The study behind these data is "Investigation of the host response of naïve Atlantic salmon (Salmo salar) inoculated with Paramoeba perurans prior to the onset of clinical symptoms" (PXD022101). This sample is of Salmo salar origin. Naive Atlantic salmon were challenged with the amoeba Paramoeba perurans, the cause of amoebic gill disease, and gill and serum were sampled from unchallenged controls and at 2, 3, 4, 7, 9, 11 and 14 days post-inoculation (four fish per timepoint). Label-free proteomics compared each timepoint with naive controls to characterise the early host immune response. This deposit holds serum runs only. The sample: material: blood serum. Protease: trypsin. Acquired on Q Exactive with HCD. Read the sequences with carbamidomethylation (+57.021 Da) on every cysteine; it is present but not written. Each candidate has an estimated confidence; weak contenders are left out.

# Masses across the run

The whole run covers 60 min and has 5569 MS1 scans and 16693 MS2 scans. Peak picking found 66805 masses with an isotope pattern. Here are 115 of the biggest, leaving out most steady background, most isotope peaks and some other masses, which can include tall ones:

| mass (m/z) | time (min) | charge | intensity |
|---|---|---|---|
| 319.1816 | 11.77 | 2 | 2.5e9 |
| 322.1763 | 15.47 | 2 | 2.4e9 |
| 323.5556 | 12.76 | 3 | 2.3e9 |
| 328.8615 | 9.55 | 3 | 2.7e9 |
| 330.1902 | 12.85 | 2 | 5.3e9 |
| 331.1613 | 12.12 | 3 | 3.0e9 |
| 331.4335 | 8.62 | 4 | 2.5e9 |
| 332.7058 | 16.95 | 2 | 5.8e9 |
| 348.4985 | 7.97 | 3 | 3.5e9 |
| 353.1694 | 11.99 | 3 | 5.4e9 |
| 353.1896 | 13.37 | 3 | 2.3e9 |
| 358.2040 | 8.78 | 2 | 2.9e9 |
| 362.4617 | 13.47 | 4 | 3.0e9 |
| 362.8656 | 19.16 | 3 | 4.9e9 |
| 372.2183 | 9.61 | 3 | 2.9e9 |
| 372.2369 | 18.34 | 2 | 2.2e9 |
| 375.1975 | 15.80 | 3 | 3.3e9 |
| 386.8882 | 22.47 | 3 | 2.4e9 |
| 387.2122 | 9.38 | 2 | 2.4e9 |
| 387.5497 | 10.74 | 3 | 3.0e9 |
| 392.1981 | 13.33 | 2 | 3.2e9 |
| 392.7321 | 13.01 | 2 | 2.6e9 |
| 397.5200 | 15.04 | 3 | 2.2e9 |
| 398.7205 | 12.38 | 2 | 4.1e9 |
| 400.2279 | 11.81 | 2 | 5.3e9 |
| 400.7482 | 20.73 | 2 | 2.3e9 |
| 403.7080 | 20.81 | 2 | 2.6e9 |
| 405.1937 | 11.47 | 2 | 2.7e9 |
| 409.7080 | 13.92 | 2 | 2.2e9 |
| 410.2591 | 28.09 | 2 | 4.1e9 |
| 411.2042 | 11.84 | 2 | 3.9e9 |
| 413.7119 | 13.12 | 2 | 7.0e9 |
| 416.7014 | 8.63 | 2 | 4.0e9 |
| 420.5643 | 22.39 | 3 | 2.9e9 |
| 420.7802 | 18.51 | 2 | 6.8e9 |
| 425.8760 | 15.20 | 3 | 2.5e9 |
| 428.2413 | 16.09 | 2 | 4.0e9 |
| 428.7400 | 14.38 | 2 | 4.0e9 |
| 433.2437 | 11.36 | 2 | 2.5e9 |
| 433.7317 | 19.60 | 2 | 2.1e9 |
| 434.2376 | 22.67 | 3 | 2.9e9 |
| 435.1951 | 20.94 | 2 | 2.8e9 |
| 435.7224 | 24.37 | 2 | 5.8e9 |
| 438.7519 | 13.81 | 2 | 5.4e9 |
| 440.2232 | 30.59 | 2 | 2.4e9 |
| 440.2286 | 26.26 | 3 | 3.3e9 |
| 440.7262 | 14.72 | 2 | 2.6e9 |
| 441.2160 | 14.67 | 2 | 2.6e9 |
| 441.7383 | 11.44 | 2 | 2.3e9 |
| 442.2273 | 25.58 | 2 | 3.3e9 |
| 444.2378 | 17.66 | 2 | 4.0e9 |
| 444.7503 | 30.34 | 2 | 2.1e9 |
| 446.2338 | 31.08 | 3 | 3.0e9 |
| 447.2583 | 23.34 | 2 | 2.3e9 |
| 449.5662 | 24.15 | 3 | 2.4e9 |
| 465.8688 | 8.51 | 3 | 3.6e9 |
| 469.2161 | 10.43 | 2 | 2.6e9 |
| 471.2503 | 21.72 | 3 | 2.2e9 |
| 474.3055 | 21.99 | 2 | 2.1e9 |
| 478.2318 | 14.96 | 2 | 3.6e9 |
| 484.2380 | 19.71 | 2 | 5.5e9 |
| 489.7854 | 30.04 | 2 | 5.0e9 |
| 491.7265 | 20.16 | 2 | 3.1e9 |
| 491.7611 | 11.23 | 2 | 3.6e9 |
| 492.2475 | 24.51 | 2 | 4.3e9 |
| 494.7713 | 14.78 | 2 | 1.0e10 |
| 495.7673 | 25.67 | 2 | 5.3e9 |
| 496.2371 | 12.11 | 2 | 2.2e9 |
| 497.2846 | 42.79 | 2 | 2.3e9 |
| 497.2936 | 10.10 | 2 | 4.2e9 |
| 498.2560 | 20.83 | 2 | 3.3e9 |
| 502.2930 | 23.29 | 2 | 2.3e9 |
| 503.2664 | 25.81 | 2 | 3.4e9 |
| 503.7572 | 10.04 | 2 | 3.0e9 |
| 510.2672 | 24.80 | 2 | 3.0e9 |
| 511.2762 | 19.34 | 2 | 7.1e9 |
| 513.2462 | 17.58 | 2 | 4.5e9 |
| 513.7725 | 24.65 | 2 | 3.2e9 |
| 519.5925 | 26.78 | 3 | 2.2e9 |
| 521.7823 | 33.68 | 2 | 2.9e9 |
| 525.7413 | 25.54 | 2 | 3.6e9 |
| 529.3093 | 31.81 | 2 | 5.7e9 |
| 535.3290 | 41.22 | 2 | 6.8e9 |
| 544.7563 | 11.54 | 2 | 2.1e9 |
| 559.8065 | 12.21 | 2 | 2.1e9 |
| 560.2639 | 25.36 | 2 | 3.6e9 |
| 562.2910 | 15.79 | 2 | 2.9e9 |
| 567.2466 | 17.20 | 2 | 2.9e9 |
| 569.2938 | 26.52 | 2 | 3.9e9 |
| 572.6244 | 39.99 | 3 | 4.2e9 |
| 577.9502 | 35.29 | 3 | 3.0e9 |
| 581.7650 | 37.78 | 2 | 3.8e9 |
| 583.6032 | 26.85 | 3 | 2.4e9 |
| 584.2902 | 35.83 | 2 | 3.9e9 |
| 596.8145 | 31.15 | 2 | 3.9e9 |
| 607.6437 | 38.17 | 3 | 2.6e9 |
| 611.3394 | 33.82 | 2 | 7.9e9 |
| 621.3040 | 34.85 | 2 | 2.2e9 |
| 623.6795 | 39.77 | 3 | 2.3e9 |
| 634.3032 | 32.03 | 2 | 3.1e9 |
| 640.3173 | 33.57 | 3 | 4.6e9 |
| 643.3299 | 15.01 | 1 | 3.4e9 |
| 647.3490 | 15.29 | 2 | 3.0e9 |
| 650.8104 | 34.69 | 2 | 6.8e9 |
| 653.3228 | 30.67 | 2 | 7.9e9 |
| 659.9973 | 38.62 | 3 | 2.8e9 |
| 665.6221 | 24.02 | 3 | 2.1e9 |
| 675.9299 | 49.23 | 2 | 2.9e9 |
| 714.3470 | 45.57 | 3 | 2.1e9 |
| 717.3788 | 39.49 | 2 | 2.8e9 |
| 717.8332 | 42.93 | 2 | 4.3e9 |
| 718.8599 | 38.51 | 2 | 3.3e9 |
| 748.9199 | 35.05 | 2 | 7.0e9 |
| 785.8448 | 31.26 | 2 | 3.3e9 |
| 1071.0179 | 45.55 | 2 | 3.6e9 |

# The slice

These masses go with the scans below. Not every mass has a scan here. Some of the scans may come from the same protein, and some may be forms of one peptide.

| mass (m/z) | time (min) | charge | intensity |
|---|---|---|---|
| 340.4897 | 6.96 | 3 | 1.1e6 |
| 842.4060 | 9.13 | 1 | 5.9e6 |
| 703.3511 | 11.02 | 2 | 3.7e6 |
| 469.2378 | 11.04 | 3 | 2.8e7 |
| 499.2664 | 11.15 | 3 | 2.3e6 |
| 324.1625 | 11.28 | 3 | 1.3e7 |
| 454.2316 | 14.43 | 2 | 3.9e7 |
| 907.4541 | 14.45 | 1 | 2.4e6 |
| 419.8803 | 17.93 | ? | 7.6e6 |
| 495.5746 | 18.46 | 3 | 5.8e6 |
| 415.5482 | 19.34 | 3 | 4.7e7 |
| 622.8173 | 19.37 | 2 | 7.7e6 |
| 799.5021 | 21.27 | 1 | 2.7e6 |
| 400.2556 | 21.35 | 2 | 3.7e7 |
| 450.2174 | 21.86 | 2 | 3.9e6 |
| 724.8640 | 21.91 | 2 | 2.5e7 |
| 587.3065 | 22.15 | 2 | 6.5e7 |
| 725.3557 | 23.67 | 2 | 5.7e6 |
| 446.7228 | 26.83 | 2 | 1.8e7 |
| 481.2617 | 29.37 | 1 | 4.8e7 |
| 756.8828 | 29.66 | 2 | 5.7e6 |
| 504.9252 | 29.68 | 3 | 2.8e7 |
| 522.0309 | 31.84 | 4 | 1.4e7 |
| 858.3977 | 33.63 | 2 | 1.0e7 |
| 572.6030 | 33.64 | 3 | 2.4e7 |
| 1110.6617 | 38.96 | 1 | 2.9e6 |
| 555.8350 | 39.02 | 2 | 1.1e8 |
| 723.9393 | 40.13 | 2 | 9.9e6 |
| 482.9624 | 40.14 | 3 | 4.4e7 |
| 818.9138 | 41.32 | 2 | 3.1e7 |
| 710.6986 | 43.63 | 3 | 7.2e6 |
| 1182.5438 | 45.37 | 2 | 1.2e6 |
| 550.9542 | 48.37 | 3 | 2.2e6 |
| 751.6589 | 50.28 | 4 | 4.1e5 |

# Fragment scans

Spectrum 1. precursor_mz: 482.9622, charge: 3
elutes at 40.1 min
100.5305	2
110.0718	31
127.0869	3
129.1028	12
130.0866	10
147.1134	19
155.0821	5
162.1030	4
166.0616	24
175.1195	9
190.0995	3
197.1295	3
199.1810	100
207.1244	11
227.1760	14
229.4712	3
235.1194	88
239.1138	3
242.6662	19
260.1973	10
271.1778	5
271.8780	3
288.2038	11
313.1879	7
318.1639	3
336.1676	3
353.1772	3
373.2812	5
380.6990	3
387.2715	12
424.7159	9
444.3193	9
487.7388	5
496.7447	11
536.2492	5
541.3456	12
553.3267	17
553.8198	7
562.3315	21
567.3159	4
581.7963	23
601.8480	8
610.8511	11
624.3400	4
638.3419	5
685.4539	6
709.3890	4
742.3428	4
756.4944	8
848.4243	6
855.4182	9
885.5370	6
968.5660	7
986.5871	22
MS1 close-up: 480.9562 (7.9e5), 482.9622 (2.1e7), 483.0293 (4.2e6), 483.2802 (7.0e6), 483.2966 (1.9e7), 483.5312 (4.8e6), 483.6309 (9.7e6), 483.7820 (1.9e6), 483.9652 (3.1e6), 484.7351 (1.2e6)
Peptide call: LIPHTEALQALLK
Reliability: 99%
From: Apolipoprotein B-100 (LOC106571178, A0A1S3M854)
Peak labels:
147.1134: y1
260.1973: y2
373.2812: y3
444.3193: y4
685.4539: y6
756.4944: y7
885.5370: y8
986.5871: y9
610.8511: y11++
227.1760: b2
562.3315: b5
129.1028: y1-H2O
130.0866: y1-NH3
968.5660: y9-H2O
553.3267: y10-H2O++
553.8198: y10-NH3++
601.8480: y11-H2O++
199.1810: a2
207.1244: internal-PH-CO
235.1194: internal-PH
239.1138: internal-HT
313.1879: internal-ALQ
336.1676: internal-PHT
536.2492: internal-PHTEA
110.0718: imm. H

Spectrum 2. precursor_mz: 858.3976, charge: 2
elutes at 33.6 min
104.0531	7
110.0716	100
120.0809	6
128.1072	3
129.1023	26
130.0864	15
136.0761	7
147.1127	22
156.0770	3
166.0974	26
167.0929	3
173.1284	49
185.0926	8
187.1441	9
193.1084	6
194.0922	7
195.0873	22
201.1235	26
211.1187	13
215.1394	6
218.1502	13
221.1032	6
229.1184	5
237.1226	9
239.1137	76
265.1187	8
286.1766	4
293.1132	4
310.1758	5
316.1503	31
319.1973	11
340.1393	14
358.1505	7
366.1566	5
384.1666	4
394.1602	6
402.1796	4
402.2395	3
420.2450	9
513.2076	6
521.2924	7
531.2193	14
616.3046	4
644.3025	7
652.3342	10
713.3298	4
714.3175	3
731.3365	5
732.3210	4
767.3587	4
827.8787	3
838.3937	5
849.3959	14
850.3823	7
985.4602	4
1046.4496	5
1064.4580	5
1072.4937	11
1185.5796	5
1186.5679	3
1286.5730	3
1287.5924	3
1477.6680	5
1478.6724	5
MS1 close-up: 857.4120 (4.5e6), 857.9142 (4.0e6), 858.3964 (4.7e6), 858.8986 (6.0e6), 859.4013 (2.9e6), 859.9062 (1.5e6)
Peptide call: HTYEISFADMTTTAK
Reliability: 99%
From: Apolipoprotein B-100 (LOC106571178, A0A1S3M854)
Peak labels:
147.1127: y1
218.1502: y2
319.1973: y3
420.2450: y4
521.2924: y5
652.3342: y6
767.3587: y7
838.3937: y8
985.4602: y9
1072.4937: y10
1185.5796: y11
239.1137: b2
402.1796: b3
531.2193: b4
644.3025: b5
731.3365: b6
1064.4580: b9
129.1023: y1-H2O
130.0864: y1-NH3
201.1235: y2-NH3
402.2395: y4-H2O
221.1032: b2-H2O
384.1666: b3-H2O
513.2076: b4-H2O
713.3298: b6-H2O
1046.4496: b9-H2O
211.1187: a2
616.3046: a5
849.3959: precursor-H2O++
237.1226: internal-TY-CO
265.1187: internal-TY
293.1132: internal-YE
394.1602: internal-TYE
104.0531: imm. M
110.0716: imm. H
120.0809: imm. F
136.0761: imm. Y

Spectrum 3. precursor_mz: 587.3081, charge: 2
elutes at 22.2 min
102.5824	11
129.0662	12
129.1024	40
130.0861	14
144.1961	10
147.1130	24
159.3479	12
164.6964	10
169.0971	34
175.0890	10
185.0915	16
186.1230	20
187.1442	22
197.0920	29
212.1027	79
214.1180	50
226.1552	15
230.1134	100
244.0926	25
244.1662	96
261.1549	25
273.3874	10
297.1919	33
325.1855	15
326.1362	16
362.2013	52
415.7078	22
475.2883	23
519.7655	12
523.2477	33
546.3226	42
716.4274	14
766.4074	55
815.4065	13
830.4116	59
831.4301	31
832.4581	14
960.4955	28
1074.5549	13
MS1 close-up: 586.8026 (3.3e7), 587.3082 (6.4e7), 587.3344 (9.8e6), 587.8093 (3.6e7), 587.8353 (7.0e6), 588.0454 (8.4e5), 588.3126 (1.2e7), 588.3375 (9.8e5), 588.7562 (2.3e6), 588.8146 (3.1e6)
Peptide call: VNEDGLALTNK
Reliability: 99%
From: Apolipoprotein B-100 (LOC106571178, A0A1S3M854)
Peak labels:
147.1130: y1
261.1549: y2
362.2013: y3
475.2883: y4
546.3226: y5
716.4274: y7
960.4955: y9
214.1180: b2
129.1024: y1-H2O
130.0861: y1-NH3
197.0920: b2-NH3
326.1362: b3-NH3
186.1230: a2

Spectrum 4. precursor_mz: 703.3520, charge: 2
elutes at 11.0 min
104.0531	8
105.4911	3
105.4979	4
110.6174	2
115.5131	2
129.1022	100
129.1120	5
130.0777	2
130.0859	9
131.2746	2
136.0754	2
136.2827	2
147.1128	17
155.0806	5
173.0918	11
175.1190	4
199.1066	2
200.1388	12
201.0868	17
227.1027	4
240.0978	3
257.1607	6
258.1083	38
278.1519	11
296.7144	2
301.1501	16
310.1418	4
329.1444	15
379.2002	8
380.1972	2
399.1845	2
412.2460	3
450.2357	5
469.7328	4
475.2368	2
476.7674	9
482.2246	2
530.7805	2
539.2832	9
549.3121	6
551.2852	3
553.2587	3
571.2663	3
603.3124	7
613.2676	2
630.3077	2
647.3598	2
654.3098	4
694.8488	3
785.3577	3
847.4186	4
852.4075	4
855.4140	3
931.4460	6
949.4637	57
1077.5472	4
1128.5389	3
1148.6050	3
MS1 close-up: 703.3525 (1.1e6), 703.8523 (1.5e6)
Peptide call: AEGAKPTEATATMK
Reliability: 99%
From: Apolipoprotein B-100 (LOC106571178, A0A1S3M854)
Peak labels:
147.1128: y1
278.1519: y2
379.2002: y3
450.2357: y4
551.2852: y5
852.4075: y8
949.4637: y9
475.2368: y9++
1077.5472: y10
539.2832: y10++
1148.6050: y11
603.3124: y12++
201.0868: b2
258.1083: b3
329.1444: b4
855.4140: b9
1128.5389: b12
630.3077: b13++
129.1022: y1-H2O
130.0859: y1-NH3
931.4460: y9-H2O
240.0978: b3-H2O
469.7328: b10-H2O++
173.0918: a2
301.1501: a4
694.8488: precursor-NH3++
199.1066: internal-PT
200.1388: internal-AK
257.1607: internal-GAK
399.1845: internal-PTEA
104.0531: imm. M

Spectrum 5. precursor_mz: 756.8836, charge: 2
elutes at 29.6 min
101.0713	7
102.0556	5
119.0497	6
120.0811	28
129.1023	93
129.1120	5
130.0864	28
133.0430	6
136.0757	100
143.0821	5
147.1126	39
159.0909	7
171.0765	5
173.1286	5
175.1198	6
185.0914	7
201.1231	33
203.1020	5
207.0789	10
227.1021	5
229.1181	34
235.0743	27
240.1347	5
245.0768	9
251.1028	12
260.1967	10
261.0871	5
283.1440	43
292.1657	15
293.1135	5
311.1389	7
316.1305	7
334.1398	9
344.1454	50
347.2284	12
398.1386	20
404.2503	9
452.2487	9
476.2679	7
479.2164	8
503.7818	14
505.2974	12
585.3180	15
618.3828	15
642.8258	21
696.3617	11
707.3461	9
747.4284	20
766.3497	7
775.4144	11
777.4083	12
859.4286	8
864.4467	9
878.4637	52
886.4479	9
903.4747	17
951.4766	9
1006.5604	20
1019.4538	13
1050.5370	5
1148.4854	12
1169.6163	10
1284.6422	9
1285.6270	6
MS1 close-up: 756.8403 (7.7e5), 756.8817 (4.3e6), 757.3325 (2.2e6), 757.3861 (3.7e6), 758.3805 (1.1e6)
Peptide call: VEDYKMELTGSLK
Reliability: 99%
From: Apolipoprotein B-100 (LOC106571178, A0A1S3M854)
Peak labels:
147.1126: y1
260.1967: y2
347.2284: y3
404.2503: y4
505.2974: y5
618.3828: y6
747.4284: y7
878.4637: y8
1006.5604: y9
503.7818: y9++
1169.6163: y10
585.3180: y10++
1284.6422: y11
642.8258: y11++
707.3461: y12++
229.1181: b2
344.1454: b3
766.3497: b6
129.1023: y1-H2O
130.0864: y1-NH3
201.1231: a2
245.0768: internal-ED
292.1657: internal-YK
102.0556: imm. E
136.0757: imm. Y

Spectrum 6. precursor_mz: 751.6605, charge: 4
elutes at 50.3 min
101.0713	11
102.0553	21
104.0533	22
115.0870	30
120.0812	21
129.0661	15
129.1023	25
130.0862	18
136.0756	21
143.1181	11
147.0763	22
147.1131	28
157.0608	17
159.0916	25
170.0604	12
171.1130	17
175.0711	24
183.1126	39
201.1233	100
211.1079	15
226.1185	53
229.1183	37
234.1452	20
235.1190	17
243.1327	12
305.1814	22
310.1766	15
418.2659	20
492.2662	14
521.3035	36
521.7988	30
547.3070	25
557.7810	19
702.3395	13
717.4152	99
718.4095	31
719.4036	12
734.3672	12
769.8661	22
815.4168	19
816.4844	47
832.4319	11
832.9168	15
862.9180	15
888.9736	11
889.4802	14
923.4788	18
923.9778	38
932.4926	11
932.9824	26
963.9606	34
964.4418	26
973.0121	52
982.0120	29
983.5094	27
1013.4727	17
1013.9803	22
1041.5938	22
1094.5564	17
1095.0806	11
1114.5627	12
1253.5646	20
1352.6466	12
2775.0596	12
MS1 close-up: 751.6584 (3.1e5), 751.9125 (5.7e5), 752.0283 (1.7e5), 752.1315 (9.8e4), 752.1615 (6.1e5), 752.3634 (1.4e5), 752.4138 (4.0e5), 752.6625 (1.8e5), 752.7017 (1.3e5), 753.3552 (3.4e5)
Peptide call: SSEELRIPAMLTTPHLSVPQVGLELASK
Reliability: 99%
From: Apolipoprotein B-100 (LOC106571178, A0A1S3M854)
Peak labels:
147.1131: y1
234.1452: y2
305.1814: y3
418.2659: y4
547.3070: y5
717.4152: y7
816.4844: y8
1041.5938: y10
521.3035: y10++
175.0711: b2
702.3395: b6
815.4168: b7
983.5094: b9
492.2662: b9++
1114.5627: b10
557.7810: b10++
832.4319: b15++
888.9736: b16++
932.4926: b17++
982.0120: b18++
1094.5564: b20++
129.1023: y1-H2O
130.0862: y1-NH3
201.1233: y4-NH3++
157.0608: b2-H2O
923.4788: b17-H2O++
923.9778: b17-NH3++
973.0121: b18-H2O++
147.0763: a2
143.1181: internal-GL-CO
171.1130: internal-GL
226.1185: internal-PQ
235.1190: internal-PH
243.1327: internal-EL
101.0713: imm. Q
102.0553: imm. E
104.0533: imm. M
889.4802: b16++ 13C

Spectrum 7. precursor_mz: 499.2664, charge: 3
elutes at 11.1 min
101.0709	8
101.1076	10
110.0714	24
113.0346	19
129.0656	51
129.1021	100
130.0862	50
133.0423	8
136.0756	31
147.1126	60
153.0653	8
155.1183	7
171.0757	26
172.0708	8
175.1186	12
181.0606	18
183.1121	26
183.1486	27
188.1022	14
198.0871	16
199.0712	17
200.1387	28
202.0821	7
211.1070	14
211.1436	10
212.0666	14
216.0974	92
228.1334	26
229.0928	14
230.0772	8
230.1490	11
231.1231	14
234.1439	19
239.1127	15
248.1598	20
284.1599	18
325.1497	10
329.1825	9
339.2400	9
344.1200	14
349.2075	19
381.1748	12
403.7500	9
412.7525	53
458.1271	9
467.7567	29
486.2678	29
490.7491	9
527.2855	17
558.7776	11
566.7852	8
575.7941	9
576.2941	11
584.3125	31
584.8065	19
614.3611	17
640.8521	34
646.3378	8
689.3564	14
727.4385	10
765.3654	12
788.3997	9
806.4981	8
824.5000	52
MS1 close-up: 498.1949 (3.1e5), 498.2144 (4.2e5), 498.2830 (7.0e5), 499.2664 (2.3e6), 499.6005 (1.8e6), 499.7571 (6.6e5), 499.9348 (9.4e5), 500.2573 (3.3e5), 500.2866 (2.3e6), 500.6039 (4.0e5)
Peptide call: TNLNNDPIKHTTK
Reliability: 99%
From: Apolipoprotein B-100 (LOC106571178, A0A1S3M854)
Peak labels:
147.1126: y1
248.1598: y2
349.2075: y3
486.2678: y4
614.3611: y5
727.4385: y6
824.5000: y7
412.7525: y7++
527.2855: y9++
584.3125: y10++
640.8521: y11++
216.0974: b2
329.1825: b3
129.1021: y1-H2O
130.0862: y1-NH3
230.1490: y2-H2O
806.4981: y7-H2O
403.7500: y7-H2O++
575.7941: y10-NH3++
689.3564: y12-NH3++
198.0871: b2-H2O
199.0712: b2-NH3
188.1022: a2
183.1486: internal-PI-CO
200.1387: internal-NL-CO
202.0821: internal-ND-CO
211.1436: internal-PI
228.1334: internal-NL
229.0928: internal-NN
230.0772: internal-ND
239.1127: internal-HT
339.2400: internal-PIK
344.1200: internal-NND
101.1076: imm. K
110.0714: imm. H
576.2941: y10-NH3++ 13C

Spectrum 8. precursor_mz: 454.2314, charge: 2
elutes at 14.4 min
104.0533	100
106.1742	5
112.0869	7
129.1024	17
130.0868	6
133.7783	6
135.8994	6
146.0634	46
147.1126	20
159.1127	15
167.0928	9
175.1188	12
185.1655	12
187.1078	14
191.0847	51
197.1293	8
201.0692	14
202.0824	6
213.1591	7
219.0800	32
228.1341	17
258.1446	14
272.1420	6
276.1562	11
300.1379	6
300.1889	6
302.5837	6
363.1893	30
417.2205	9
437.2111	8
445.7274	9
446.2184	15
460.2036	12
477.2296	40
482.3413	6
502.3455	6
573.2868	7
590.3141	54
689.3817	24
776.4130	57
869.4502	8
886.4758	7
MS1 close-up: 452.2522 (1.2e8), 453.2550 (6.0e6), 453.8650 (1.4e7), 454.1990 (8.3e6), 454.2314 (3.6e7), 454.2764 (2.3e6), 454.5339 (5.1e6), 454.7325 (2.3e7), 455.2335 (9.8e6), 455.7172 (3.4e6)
Peptide call: MSVINSEK
Reliability: 99%
From: Apolipoprotein B-100 (LOC106571178, A0A1S3M854)
Peak labels:
147.1126: y1
276.1562: y2
363.1893: y3
477.2296: y4
590.3141: y5
689.3817: y6
776.4130: y7
219.0800: b2
129.1024: y1-H2O
130.0868: y1-NH3
258.1446: y2-H2O
460.2036: y4-NH3
573.2868: y5-NH3
201.0692: b2-H2O
300.1379: b3-H2O
191.0847: a2
159.1127: internal-SV-CO
185.1655: internal-VI-CO
187.1078: internal-SV
202.0824: internal-NS
213.1591: internal-VI
228.1341: internal-IN
300.1889: internal-SVI
104.0533: imm. M

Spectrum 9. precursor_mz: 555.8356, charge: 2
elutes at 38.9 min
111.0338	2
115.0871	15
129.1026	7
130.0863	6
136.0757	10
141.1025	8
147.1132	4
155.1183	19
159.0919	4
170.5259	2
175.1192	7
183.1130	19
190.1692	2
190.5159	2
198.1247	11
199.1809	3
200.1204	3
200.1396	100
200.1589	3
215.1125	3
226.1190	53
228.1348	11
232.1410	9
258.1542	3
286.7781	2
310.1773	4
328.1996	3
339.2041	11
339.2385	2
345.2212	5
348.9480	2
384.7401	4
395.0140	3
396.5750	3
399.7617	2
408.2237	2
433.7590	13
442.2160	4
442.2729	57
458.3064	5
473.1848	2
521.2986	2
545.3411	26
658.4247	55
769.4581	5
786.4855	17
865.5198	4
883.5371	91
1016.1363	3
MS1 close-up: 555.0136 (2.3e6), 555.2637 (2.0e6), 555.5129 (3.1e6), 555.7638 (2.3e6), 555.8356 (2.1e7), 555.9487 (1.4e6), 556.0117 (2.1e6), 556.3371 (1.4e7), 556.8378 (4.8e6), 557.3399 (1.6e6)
Peptide call: NIPQLSLIGR
Reliability: 99%
From: Apolipoprotein B-100 (LOC106571178, A0A1S3M854)
Peak labels:
175.1192: y1
232.1410: y2
345.2212: y3
458.3064: y4
545.3411: y5
658.4247: y6
786.4855: y7
883.5371: y8
442.2729: y8++
228.1348: b2
215.1125: y2-NH3
328.1996: y3-NH3
769.4581: y7-NH3
384.7401: y7-H2O++
865.5198: y8-H2O
433.7590: y8-NH3++
200.1396: a2
198.1247: internal-PQ-CO
226.1190: internal-PQ
339.2041: internal-IPQ

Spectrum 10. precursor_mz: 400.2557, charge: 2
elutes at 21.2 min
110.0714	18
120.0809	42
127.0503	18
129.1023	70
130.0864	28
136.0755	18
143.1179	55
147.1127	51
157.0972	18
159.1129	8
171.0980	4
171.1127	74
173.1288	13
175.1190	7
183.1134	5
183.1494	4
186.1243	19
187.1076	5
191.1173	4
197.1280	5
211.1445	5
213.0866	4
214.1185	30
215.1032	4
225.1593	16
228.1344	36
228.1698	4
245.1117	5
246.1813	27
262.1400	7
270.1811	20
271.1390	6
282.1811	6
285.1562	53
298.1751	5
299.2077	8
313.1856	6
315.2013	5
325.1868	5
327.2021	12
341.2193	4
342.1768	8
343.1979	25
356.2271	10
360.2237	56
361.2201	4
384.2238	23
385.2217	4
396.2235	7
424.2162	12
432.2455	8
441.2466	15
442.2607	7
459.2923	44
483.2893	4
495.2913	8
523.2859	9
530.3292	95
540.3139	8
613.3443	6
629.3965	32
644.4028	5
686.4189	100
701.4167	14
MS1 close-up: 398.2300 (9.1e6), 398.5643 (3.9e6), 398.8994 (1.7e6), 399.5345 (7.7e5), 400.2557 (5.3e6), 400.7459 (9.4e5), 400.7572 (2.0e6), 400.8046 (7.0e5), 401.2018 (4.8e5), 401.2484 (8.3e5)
Peptide call: LGVAVNVK
Reliability: 99%
From: Apolipoprotein B-100 (LOC106571178, A0A1S3M854)
Peak labels:
147.1127: y1
246.1813: y2
360.2237: y3
459.2923: y4
530.3292: y5
629.3965: y6
315.2013: y6++
686.4189: y7
171.1127: b2
270.1811: b3
341.2193: b4
129.1023: y1-H2O
130.0864: y1-NH3
228.1698: y2-H2O
343.1979: y3-NH3
143.1179: a2
157.0972: internal-GV
186.1243: internal-VN-CO
214.1185: internal-VN
228.1344: internal-GVA
285.1562: internal-AVN
313.1856: internal-VNV
327.2021: internal-GVAV
384.2238: internal-VAVN

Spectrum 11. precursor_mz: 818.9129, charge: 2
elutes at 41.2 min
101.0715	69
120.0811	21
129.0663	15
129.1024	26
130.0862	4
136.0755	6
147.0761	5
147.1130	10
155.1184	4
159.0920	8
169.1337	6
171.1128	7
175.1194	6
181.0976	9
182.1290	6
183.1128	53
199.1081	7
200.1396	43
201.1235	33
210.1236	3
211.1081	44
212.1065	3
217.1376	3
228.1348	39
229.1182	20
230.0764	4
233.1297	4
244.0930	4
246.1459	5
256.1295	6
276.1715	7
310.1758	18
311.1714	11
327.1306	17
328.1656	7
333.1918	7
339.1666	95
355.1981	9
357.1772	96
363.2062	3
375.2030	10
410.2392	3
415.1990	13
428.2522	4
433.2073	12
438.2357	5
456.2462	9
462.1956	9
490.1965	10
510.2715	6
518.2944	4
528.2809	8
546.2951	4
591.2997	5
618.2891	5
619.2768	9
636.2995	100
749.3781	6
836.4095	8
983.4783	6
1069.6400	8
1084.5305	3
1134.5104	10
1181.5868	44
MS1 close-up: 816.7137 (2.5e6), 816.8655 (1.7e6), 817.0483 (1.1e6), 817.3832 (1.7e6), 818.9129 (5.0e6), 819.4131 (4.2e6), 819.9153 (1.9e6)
Peptide call: EVQVPTFSIPNDYK
Reliability: 99%
From: Apolipoprotein B-100 (LOC106571178, A0A1S3M854)
Peak labels:
147.1130: y1
310.1758: y2
636.2995: y5
749.3781: y6
836.4095: y7
983.4783: y8
1084.5305: y9
1181.5868: y10
591.2997: y10++
229.1182: b2
357.1772: b3
456.2462: b4
129.1024: y1-H2O
130.0862: y1-NH3
618.2891: y5-H2O
619.2768: y5-NH3
211.1081: b2-H2O
339.1666: b3-H2O
438.2357: b4-H2O
201.1235: a2
428.2522: a4
171.1128: internal-PT-CO
181.0976: internal-PT-H2O
199.1081: internal-PT
200.1396: internal-VQ-CO
228.1348: internal-VQ
230.0764: internal-ND
327.1306: internal-PND
433.2073: internal-PTFS
490.1965: internal-PNDY
546.2951: internal-PTFSI
101.0715: imm. Q
120.0811: imm. F
136.0755: imm. Y

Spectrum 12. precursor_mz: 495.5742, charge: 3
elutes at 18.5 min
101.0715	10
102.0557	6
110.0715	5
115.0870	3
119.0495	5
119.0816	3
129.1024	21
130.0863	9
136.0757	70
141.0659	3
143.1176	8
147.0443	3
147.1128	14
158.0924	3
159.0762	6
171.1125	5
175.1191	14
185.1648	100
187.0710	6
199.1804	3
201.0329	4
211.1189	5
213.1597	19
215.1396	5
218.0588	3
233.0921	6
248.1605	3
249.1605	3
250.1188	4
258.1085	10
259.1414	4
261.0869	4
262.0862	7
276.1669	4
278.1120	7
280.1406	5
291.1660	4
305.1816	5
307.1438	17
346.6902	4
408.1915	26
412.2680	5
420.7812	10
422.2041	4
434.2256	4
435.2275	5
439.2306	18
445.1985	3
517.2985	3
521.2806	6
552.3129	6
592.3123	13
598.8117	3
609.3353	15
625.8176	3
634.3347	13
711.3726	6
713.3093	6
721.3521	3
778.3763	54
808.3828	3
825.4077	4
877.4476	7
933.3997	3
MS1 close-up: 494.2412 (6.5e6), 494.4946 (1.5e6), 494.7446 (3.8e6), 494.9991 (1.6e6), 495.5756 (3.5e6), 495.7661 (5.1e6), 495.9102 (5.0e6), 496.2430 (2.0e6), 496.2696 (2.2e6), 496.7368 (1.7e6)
Peptide call: GCARPGNYGIYTR
Reliability: 99%
From: Coagulation factor VII (f7, A0A1S3MXD2)
Peak labels:
175.1191: y1
276.1669: y2
439.2306: y3
552.3129: y4
609.3353: y5
598.8117: y10++
634.3347: y11++
218.0588: b2
445.1985: b4
713.3093: b7
933.3997: b9
158.0924: y1-NH3
259.1414: y2-NH3
422.2041: y3-NH3
592.3123: y5-NH3
625.8176: y11-NH3++
136.0757: imm. Y
Probably mixed in: LVGEAITCK, 2+, precursor 495.77. Ions: y1 147.1128, b2 213.1597, y2 307.1438, y3 408.1915, y6 721.3521, y7 778.3763, y8 877.4476

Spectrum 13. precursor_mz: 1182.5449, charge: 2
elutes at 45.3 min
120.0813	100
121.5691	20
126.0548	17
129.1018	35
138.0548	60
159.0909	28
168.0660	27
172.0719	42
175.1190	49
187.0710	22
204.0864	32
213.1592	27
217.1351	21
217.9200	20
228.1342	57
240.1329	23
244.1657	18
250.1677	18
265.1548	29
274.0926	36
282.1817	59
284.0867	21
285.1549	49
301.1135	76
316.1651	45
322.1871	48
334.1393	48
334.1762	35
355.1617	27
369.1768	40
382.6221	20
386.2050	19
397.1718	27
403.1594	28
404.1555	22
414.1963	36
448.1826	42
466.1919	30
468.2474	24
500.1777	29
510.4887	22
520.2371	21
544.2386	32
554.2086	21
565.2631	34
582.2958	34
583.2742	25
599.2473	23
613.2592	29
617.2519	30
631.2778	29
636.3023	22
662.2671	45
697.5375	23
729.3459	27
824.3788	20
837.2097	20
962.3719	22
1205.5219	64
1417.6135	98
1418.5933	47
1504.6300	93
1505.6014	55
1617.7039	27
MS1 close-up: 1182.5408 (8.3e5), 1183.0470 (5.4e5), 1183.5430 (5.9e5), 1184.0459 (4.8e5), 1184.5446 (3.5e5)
Peptide call: LNGEFSVISPDYSMSTNAEFR
Reliability: 99%
From: Apolipoprotein B-100 (LOC106571178, A0A1S3M854)
Peak labels:
175.1190: y1
322.1871: y2
636.3023: y5
824.3788: y7
1205.5219: y10
1417.6135: y12
1504.6300: y13
1617.7039: y14
228.1342: b2
285.1549: b3
414.1963: b4
397.1718: b4-NH3
544.2386: b5-NH3
631.2778: b6-NH3
729.3459: b7-H2O
386.2050: a4
301.1135: internal-NGE
316.1651: internal-FSV-H2O
334.1393: internal-GEF
334.1762: internal-FSV
448.1826: internal-NGEF
120.0813: imm. F

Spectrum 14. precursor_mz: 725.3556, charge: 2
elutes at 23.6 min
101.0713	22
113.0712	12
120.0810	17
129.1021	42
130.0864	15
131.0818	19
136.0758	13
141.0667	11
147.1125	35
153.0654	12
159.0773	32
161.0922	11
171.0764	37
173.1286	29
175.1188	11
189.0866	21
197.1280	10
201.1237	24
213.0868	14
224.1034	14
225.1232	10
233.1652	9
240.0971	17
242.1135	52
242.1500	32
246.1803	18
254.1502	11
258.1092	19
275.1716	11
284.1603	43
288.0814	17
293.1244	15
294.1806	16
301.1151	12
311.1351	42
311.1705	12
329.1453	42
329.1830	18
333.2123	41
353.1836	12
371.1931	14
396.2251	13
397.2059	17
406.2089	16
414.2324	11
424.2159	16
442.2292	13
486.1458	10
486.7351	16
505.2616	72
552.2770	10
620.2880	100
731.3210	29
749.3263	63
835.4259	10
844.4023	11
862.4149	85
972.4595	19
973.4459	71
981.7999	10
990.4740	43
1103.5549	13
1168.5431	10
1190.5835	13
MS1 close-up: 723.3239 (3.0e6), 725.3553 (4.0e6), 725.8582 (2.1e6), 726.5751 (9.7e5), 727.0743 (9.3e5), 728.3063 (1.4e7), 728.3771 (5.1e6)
Peptide call: ASTSLQLEN[Deamidated]GDSVK
Reliability: 99%
From: Apolipoprotein B-100 (LOC106571178, A0A1S3M854)
Peak labels:
147.1125: y1
246.1803: y2
333.2123: y3
505.2616: y5
620.2880: y6
749.3263: y7
862.4149: y8
990.4740: y9
1103.5549: y10
552.2770: y10++
1190.5835: y11
159.0773: b2
129.1021: y1-H2O
130.0864: y1-NH3
731.3210: y7-H2O
844.4023: y8-H2O
972.4595: y9-H2O
973.4459: y9-NH3
486.7351: y9-H2O++
141.0667: b2-H2O
242.1135: b3-H2O
329.1453: b4-H2O
442.2292: b5-H2O
131.0818: a2
161.0922: internal-ST-CO
171.0764: internal-ST-H2O
173.1286: internal-SL-CO
189.0866: internal-ST
201.1237: internal-SL
242.1500: internal-LQ
288.0814: internal-N[Deamidated]GD
311.1705: internal-SLQ-H2O
329.1830: internal-SLQ
353.1836: internal-QLE-H2O
371.1931: internal-QLE
101.0713: imm. Q

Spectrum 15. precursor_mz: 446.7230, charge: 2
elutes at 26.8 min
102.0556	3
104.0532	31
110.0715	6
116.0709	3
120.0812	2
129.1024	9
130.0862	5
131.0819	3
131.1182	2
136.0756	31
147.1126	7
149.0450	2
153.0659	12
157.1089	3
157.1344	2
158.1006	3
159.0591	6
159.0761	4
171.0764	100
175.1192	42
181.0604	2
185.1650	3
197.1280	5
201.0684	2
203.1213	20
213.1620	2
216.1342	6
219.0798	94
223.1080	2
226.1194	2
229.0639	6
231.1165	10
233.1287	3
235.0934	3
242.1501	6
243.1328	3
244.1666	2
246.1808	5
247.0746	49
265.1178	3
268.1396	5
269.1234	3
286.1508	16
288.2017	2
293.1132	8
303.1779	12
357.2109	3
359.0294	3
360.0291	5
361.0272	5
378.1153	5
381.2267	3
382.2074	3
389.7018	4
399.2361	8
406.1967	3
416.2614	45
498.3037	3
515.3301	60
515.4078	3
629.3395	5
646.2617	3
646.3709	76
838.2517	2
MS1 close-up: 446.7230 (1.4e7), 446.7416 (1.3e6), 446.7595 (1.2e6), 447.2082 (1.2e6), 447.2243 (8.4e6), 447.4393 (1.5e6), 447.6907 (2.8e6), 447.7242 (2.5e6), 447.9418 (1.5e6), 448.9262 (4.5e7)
Peptide call: DMMVLQR
Reliability: 99%
From: Complement C1q-like protein 2 (LOC106568124, A0A1S3LRM2)
Peak labels:
175.1192: y1
303.1779: y2
416.2614: y3
515.3301: y4
646.3709: y5
247.0746: b2
378.1153: b3
157.1089: y1-H2O
286.1508: y2-NH3
399.2361: y3-NH3
498.3037: y4-NH3
629.3395: y5-NH3
229.0639: b2-H2O
219.0798: a2
185.1650: internal-VL-CO
203.1213: internal-MV-CO
213.1620: internal-VL
231.1165: internal-MV
242.1501: internal-LQ
104.0532: imm. M

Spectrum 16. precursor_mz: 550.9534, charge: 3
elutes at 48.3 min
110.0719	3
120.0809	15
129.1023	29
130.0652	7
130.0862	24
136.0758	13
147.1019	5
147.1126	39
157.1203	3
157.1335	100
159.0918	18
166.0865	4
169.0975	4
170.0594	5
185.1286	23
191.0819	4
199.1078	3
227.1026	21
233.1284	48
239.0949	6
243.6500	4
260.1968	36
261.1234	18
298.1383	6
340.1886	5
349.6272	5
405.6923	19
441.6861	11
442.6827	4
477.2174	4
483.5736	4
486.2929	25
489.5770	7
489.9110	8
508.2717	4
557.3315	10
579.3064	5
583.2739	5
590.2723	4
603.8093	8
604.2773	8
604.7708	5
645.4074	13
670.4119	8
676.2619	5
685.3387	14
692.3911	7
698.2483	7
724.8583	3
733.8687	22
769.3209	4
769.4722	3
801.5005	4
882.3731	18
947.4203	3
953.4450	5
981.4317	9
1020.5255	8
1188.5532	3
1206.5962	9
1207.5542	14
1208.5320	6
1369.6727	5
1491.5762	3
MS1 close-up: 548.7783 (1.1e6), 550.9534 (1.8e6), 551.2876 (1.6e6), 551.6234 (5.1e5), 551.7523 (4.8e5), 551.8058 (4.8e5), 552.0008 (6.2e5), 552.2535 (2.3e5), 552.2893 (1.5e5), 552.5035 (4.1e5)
Peptide call: ALPYWNDVIAPEIK and a sodium ion in place of a proton (+21.982 Da), position not fixed by the fragments
Reliability: 90%
From: Phosphoglycerate mutase (LOC100194644, B5DGT9)
Peak labels:
147.1126: y1
260.1968: y2
486.2929: y4
243.6500: y4++
557.3315: y5
670.4119: y6
769.4722: y7
1020.5255: y9
1206.5962: y10
603.8093: y10++
1369.6727: y11
685.3387: y11++
733.8687: y12++
489.5770: y12+++
185.1286: b2
882.3731: b7
981.4317: b8
129.1023: y1-H2O
130.0862: y1-NH3
724.8583: y12-H2O++
157.1335: a2
953.4450: a8
169.0975: internal-AP
199.1078: internal-PE-CO
227.1026: internal-PE
233.1284: internal-PY-CO
261.1234: internal-PY
298.1383: internal-APE
340.1886: internal-PEI
698.2483: internal-PYWND[Cation:Na]
136.0758: imm. Y
159.0918: imm. W
489.9110: y12+++ 13C

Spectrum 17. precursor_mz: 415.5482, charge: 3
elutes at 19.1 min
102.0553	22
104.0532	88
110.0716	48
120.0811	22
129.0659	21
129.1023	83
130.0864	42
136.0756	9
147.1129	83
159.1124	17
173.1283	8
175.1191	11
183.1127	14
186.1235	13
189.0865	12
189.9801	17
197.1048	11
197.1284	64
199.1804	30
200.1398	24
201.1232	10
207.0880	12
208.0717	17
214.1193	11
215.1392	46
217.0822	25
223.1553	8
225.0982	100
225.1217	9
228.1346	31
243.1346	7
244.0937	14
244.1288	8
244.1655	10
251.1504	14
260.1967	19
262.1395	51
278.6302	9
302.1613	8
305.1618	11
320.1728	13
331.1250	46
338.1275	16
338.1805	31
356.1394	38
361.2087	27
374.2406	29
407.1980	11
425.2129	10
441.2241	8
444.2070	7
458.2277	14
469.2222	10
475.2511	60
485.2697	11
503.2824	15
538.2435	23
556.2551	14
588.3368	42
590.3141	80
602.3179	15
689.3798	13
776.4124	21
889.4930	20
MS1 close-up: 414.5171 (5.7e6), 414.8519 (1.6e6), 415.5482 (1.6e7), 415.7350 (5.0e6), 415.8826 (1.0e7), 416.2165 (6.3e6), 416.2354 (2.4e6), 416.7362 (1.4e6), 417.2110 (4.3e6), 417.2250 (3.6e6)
Peptide call: MSHLSVSENIK
Reliability: 99%
From: Apolipoprotein B-100 (LOC106571178, A0A1S3M854)
Peak labels:
147.1129: y1
260.1967: y2
374.2406: y3
503.2824: y4
590.3141: y5
689.3798: y6
776.4124: y7
889.4930: y8
356.1394: b3
469.2222: b4
556.2551: b5
278.6302: b5++
129.1023: y1-H2O
130.0864: y1-NH3
485.2697: y4-H2O
338.1275: b3-H2O
538.2435: b5-H2O
441.2241: a4
320.1728: internal-SHL-H2O
331.1250: internal-SEN
338.1805: internal-SHL
425.2129: internal-SHLS
444.2070: internal-SENI
102.0553: imm. E
104.0532: imm. M
110.0716: imm. H

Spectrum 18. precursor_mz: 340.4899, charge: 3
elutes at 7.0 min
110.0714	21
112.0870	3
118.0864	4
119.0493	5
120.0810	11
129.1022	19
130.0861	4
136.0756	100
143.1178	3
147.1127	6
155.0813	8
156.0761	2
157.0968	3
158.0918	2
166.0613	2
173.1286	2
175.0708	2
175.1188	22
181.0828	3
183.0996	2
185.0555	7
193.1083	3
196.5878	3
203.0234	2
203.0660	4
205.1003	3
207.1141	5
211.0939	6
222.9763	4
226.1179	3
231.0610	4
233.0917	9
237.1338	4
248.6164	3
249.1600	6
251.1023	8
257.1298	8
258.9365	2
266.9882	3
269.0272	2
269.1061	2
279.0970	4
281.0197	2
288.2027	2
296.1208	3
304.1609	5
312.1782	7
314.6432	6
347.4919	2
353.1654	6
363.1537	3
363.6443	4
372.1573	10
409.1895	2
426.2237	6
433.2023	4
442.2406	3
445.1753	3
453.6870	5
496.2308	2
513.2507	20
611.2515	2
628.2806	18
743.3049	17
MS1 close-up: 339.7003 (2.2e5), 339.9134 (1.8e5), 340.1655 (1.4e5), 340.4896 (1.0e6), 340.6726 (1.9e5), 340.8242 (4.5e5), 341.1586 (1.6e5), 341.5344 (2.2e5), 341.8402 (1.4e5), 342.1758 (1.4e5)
Peptide call: IYDDSNHR
Reliability: 99%
From: Complement C1q-like protein 2 (LOC106568124, A0A1S3LRM2)
Peak labels:
175.1188: y1
312.1782: y2
426.2237: y3
513.2507: y4
257.1298: y4++
628.2806: y5
314.6432: y5++
743.3049: y6
372.1573: y6++
453.6870: y7++
158.0918: y1-NH3
409.1895: y3-NH3
205.1003: y3-NH3++
496.2308: y4-NH3
248.6164: y4-NH3++
611.2515: y5-NH3
363.1537: y6-H2O++
363.6443: y6-NH3++
445.1753: y7-NH3++
249.1600: a2
175.0708: internal-DS-CO
185.0555: internal-DS-H2O
203.0660: internal-DS
231.0610: internal-DD
251.1023: internal-YD-CO
279.0970: internal-YD
110.0714: imm. H
112.0870: imm. R-NH3
136.0756: imm. Y

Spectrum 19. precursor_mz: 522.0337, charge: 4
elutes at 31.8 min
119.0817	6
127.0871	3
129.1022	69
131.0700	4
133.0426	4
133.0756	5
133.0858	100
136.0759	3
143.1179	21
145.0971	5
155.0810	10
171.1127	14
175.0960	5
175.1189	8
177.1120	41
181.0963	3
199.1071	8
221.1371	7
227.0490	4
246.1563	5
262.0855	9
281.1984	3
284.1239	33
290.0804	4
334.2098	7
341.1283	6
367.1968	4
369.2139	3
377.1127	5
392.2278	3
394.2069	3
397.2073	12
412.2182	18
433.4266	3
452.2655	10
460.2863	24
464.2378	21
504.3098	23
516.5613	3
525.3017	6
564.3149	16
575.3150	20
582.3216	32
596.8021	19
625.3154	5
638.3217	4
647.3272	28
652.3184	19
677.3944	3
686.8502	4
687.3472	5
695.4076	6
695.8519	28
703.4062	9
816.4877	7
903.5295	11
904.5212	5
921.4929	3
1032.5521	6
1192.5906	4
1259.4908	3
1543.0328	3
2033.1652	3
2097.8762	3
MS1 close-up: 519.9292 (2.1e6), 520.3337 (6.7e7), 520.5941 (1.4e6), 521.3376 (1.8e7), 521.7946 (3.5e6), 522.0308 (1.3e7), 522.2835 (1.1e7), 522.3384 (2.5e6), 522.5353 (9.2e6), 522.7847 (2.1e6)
Peptide call: GLKPGELPTCESLKDTIAR
Reliability: 90%
From: Phosphoglycerate mutase (LOC100194644, B5DGT9)
Peak labels:
175.1189: y1
246.1563: y2
460.2863: y4
575.3150: y5
703.4062: y6
816.4877: y7
903.5295: y8
452.2655: y8++
1192.5906: y10
596.8021: y10++
647.3272: y11++
695.8519: y12++
464.2378: y12+++
171.1127: b2
582.3216: b6
695.4076: b7
638.3217: y11-H2O++
686.8502: y12-H2O++
687.3472: y12-NH3++
281.1984: b3-H2O
564.3149: b6-H2O
677.3944: b7-H2O
143.1179: a2
284.1239: internal-PGE
377.1127: internal-CES
397.2073: internal-PGEL
412.2182: internal-KPGE
133.0426: imm. C(cam)

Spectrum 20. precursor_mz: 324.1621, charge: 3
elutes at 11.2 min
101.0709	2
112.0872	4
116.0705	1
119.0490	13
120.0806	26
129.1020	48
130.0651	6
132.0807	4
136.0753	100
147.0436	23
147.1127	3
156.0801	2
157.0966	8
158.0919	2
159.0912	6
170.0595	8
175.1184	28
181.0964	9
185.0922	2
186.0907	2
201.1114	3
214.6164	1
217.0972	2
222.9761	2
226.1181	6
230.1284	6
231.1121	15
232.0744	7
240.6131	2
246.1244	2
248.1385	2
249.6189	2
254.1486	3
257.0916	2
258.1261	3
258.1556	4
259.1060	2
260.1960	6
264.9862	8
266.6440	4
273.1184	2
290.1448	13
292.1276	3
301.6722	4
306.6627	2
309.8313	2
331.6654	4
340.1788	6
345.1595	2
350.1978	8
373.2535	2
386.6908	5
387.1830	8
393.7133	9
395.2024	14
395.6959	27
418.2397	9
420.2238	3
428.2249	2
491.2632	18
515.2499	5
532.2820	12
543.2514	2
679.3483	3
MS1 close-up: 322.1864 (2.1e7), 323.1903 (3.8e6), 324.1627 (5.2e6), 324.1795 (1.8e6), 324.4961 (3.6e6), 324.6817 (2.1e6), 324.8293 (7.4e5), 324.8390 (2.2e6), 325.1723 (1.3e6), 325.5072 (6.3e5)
Peptide call: YQFNKDR
Reliability: 99%
From: Apolipoprotein B-100 (LOC106571178, A0A1S3M854)
Peak labels:
175.1184: y1
290.1448: y2
418.2397: y3
532.2820: y4
266.6440: y4++
679.3483: y5
340.1788: y5++
292.1276: b2
158.0919: y1-NH3
273.1184: y2-NH3
201.1114: y3-NH3++
515.2499: y4-NH3
331.6654: y5-NH3++
395.2024: y6-H2O++
395.6959: y6-NH3++
101.0709: imm. Q
112.0872: imm. R-NH3
120.0806: imm. F
136.0753: imm. Y

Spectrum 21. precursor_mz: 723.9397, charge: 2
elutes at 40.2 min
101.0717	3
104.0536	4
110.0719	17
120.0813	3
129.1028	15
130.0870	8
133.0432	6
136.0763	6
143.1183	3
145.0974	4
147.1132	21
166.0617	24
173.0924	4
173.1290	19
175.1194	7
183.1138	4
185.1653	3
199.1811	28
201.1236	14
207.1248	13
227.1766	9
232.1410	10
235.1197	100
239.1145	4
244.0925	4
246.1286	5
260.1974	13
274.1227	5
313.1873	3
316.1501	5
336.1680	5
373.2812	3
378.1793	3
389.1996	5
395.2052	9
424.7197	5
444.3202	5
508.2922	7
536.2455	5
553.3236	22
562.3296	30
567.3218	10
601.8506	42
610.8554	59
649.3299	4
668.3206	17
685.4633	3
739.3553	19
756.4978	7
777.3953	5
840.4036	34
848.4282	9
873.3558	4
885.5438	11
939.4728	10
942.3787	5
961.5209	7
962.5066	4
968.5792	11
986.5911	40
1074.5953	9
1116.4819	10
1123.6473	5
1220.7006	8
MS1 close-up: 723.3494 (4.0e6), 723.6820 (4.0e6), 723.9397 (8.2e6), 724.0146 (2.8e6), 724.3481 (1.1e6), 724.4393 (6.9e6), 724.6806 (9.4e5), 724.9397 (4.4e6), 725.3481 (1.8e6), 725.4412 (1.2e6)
Same neutral mass as scan 1, in a different charge state and at about the same time. The peaks in common include scan 1's y2, y3, y4, y6, y7, y8, y9 and y11++.
Peptide call: LIPHTEALQALLK
Reliability: 99%
From: Apolipoprotein B-100 (LOC106571178, A0A1S3M854)
Peak labels:
147.1132: y1
260.1974: y2
373.2812: y3
444.3202: y4
685.4633: y6
756.4978: y7
885.5438: y8
986.5911: y9
1123.6473: y10
1220.7006: y11
610.8554: y11++
227.1766: b2
562.3296: b5
1074.5953: b10
129.1028: y1-H2O
130.0870: y1-NH3
968.5792: y9-H2O
553.3236: y10-H2O++
601.8506: y11-H2O++
199.1811: a2
207.1248: internal-PH-CO
235.1197: internal-PH
239.1145: internal-HT
313.1873: internal-ALQ
336.1680: internal-PHT
536.2455: internal-PHTEA
649.3299: internal-PHTEAL
101.0717: imm. Q
110.0719: imm. H
Probably mixed in: VTMEHSGMSVGLVTACLYGR, 3+, precursor 723.35. Ions: y1 175.1194, b2 201.1236, y2 232.1410, y3 395.2052, y4 508.2922, y5 668.3206, y6 739.3553, y7 840.4036, b8 873.3558, y8 939.4728, b11 1116.4819

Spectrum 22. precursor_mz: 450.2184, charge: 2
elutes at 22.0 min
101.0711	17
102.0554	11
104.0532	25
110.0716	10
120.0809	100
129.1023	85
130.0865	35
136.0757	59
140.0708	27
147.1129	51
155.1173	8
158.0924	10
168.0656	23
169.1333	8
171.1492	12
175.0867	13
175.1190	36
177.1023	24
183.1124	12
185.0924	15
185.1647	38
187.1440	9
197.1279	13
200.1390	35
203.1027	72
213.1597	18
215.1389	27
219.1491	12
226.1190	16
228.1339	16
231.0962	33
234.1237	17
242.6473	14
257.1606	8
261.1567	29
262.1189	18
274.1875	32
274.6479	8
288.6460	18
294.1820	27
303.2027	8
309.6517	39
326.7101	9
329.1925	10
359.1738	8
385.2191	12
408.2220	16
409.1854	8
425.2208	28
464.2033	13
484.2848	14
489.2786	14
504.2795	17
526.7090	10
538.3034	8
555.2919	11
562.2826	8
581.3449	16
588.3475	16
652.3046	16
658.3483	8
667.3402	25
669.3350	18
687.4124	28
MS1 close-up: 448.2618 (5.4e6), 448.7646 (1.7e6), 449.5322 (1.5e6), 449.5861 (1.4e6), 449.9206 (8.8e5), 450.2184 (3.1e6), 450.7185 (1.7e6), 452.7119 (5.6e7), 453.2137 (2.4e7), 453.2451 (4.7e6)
Peptide call: TENFFNK
Reliability: 99%
From: Apolipoprotein B-100 (LOC106571178, A0A1S3M854)
Peak labels:
147.1129: y1
261.1567: y2
408.2220: y3
555.2919: y4
669.3350: y5
231.0962: b2
129.1023: y1-H2O
130.0865: y1-NH3
652.3046: y5-NH3
203.1027: a2
409.1854: internal-NFF
102.0554: imm. E
120.0809: imm. F

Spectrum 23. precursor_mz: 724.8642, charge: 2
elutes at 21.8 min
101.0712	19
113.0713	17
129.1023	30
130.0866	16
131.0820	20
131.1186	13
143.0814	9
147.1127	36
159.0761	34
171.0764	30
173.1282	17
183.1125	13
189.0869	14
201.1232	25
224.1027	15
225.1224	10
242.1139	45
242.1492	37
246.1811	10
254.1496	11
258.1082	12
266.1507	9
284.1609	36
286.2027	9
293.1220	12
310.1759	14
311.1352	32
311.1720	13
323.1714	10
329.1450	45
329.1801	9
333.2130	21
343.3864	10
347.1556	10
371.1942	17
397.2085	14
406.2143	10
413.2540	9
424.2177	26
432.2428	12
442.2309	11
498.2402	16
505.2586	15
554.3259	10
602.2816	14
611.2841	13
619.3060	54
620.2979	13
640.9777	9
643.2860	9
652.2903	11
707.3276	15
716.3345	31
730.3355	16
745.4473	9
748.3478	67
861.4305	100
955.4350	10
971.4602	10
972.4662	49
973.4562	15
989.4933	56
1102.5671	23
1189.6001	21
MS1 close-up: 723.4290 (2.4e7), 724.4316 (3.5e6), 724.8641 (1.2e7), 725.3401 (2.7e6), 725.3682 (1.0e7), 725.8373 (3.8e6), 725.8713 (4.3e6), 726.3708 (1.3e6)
Compared with scan 14, this peptide measures about 0.98 Da lighter. The peaks in common include scan 14's b2, y1, y2, y3 and y5. Moved by the same mass: that scan's y6 to 619.3060, y7 to 748.3478, y8 to 861.4305, y9 to 989.4933, y10 to 1102.5671.
Peptide call: ASTSLQLENGDSVK
Reliability: 99%
From: Apolipoprotein B-100 (LOC106571178, A0A1S3M854)
Peak labels:
147.1127: y1
246.1811: y2
333.2130: y3
505.2586: y5
619.3060: y6
748.3478: y7
861.4305: y8
989.4933: y9
1102.5671: y10
1189.6001: y11
159.0761: b2
347.1556: b4
129.1023: y1-H2O
130.0866: y1-NH3
602.2816: y6-NH3
730.3355: y7-H2O
972.4662: y9-NH3
242.1139: b3-H2O
329.1450: b4-H2O
442.2309: b5-H2O
131.0820: a2
171.0764: internal-ST-H2O
173.1282: internal-SL-CO
183.1125: internal-SL-H2O
189.0869: internal-ST
201.1232: internal-SL
242.1492: internal-LQ
311.1720: internal-SLQ-H2O
329.1801: internal-SLQ
371.1942: internal-QLE
101.0712: imm. Q

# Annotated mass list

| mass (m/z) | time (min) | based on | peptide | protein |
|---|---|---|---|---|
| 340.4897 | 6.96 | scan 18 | IYDDSNHR | Complement C1q-like protein 2 (A0A1S3LRM2) |
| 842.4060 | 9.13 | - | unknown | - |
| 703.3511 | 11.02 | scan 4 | AEGAKPTEATATMK | Apolipoprotein B-100 (A0A1S3M854) |
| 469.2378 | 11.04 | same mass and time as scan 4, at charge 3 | AEGAKPTEATATMK | Apolipoprotein B-100 (A0A1S3M854) |
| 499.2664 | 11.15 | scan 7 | TNLNNDPIKHTTK | Apolipoprotein B-100 (A0A1S3M854) |
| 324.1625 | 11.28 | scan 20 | YQFNKDR | Apolipoprotein B-100 (A0A1S3M854) |
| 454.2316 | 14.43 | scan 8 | MSVINSEK | Apolipoprotein B-100 (A0A1S3M854) |
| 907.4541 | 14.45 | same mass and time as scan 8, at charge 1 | MSVINSEK | Apolipoprotein B-100 (A0A1S3M854) |
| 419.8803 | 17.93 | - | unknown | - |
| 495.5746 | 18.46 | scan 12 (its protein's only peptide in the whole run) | GCARPGNYGIYTR | Coagulation factor VII (A0A1S3MXD2) (rests on one peptide) |
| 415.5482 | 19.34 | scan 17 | MSHLSVSENIK | Apolipoprotein B-100 (A0A1S3M854) |
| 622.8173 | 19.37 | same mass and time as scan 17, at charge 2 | MSHLSVSENIK | Apolipoprotein B-100 (A0A1S3M854) |
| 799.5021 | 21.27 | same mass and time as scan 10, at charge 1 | LGVAVNVK | Apolipoprotein B-100 (A0A1S3M854) |
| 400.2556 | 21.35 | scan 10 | LGVAVNVK | Apolipoprotein B-100 (A0A1S3M854) |
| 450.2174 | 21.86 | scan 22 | TENFFNK | Apolipoprotein B-100 (A0A1S3M854) |
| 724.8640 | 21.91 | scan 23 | ASTSLQLENGDSVK | Apolipoprotein B-100 (A0A1S3M854) |
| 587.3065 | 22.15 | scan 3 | VNEDGLALTNK | Apolipoprotein B-100 (A0A1S3M854) |
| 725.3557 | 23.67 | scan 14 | ASTSLQLEN[Deamidated]GDSVK | Apolipoprotein B-100 (A0A1S3M854) |
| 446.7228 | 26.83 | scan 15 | DMMVLQR | Complement C1q-like protein 2 (A0A1S3LRM2) |
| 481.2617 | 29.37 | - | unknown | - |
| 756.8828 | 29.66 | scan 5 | VEDYKMELTGSLK | Apolipoprotein B-100 (A0A1S3M854) |
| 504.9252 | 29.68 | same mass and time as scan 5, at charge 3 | VEDYKMELTGSLK | Apolipoprotein B-100 (A0A1S3M854) |
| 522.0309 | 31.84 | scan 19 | GLKPGELPTCESLKDTIAR | Phosphoglycerate mutase (B5DGT9) |
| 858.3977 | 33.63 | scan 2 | HTYEISFADMTTTAK | Apolipoprotein B-100 (A0A1S3M854) |
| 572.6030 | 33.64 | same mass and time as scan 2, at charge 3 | HTYEISFADMTTTAK | Apolipoprotein B-100 (A0A1S3M854) |
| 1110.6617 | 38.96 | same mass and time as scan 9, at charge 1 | NIPQLSLIGR | Apolipoprotein B-100 (A0A1S3M854) |
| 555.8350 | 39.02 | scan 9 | NIPQLSLIGR | Apolipoprotein B-100 (A0A1S3M854) |
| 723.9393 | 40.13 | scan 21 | LIPHTEALQALLK | Apolipoprotein B-100 (A0A1S3M854) |
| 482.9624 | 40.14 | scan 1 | LIPHTEALQALLK | Apolipoprotein B-100 (A0A1S3M854) |
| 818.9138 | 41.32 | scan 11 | EVQVPTFSIPNDYK | Apolipoprotein B-100 (A0A1S3M854) |
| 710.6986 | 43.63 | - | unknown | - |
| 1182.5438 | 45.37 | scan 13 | LNGEFSVISPDYSMSTNAEFR | Apolipoprotein B-100 (A0A1S3M854) |
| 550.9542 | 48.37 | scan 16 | ALPYWNDVIAPEIK plus a sodium ion in place of a proton (+21.982 Da), site not determined | Phosphoglycerate mutase (B5DGT9) |
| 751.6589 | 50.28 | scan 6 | SSEELRIPAMLTTPHLSVPQVGLELASK | Apolipoprotein B-100 (A0A1S3M854) |

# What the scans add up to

- Scans 1, 2, 3, 4, 5, 6, 7, 8, 9, 10, 11, 13, 14, 17, 20, 21, 22 and 23: 16 peptides of Apolipoprotein B-100 (LOC106571178, A0A1S3M854). These scans cover residues 1038-1051, 1094-1103, 1182-1194, 1266-1272, 1285-1326, 1527-1539, 1712-1722, 1751-1757, 1772-1779, 1797-1809, 1820-1834, 1930-1943, 2260-2280, 2321-2331 and 2964-2971 of its 3313 residues.
- Scans 15 and 18: 2 peptides of Complement C1q-like protein 2 (LOC106568124, A0A1S3LRM2). These scans cover residues 52-58 and 249-256 of its 267 residues.
- Scans 16 and 19: 2 peptides of Phosphoglycerate mutase (LOC100194644, B5DGT9). These scans cover residues 145-177 of its 255 residues.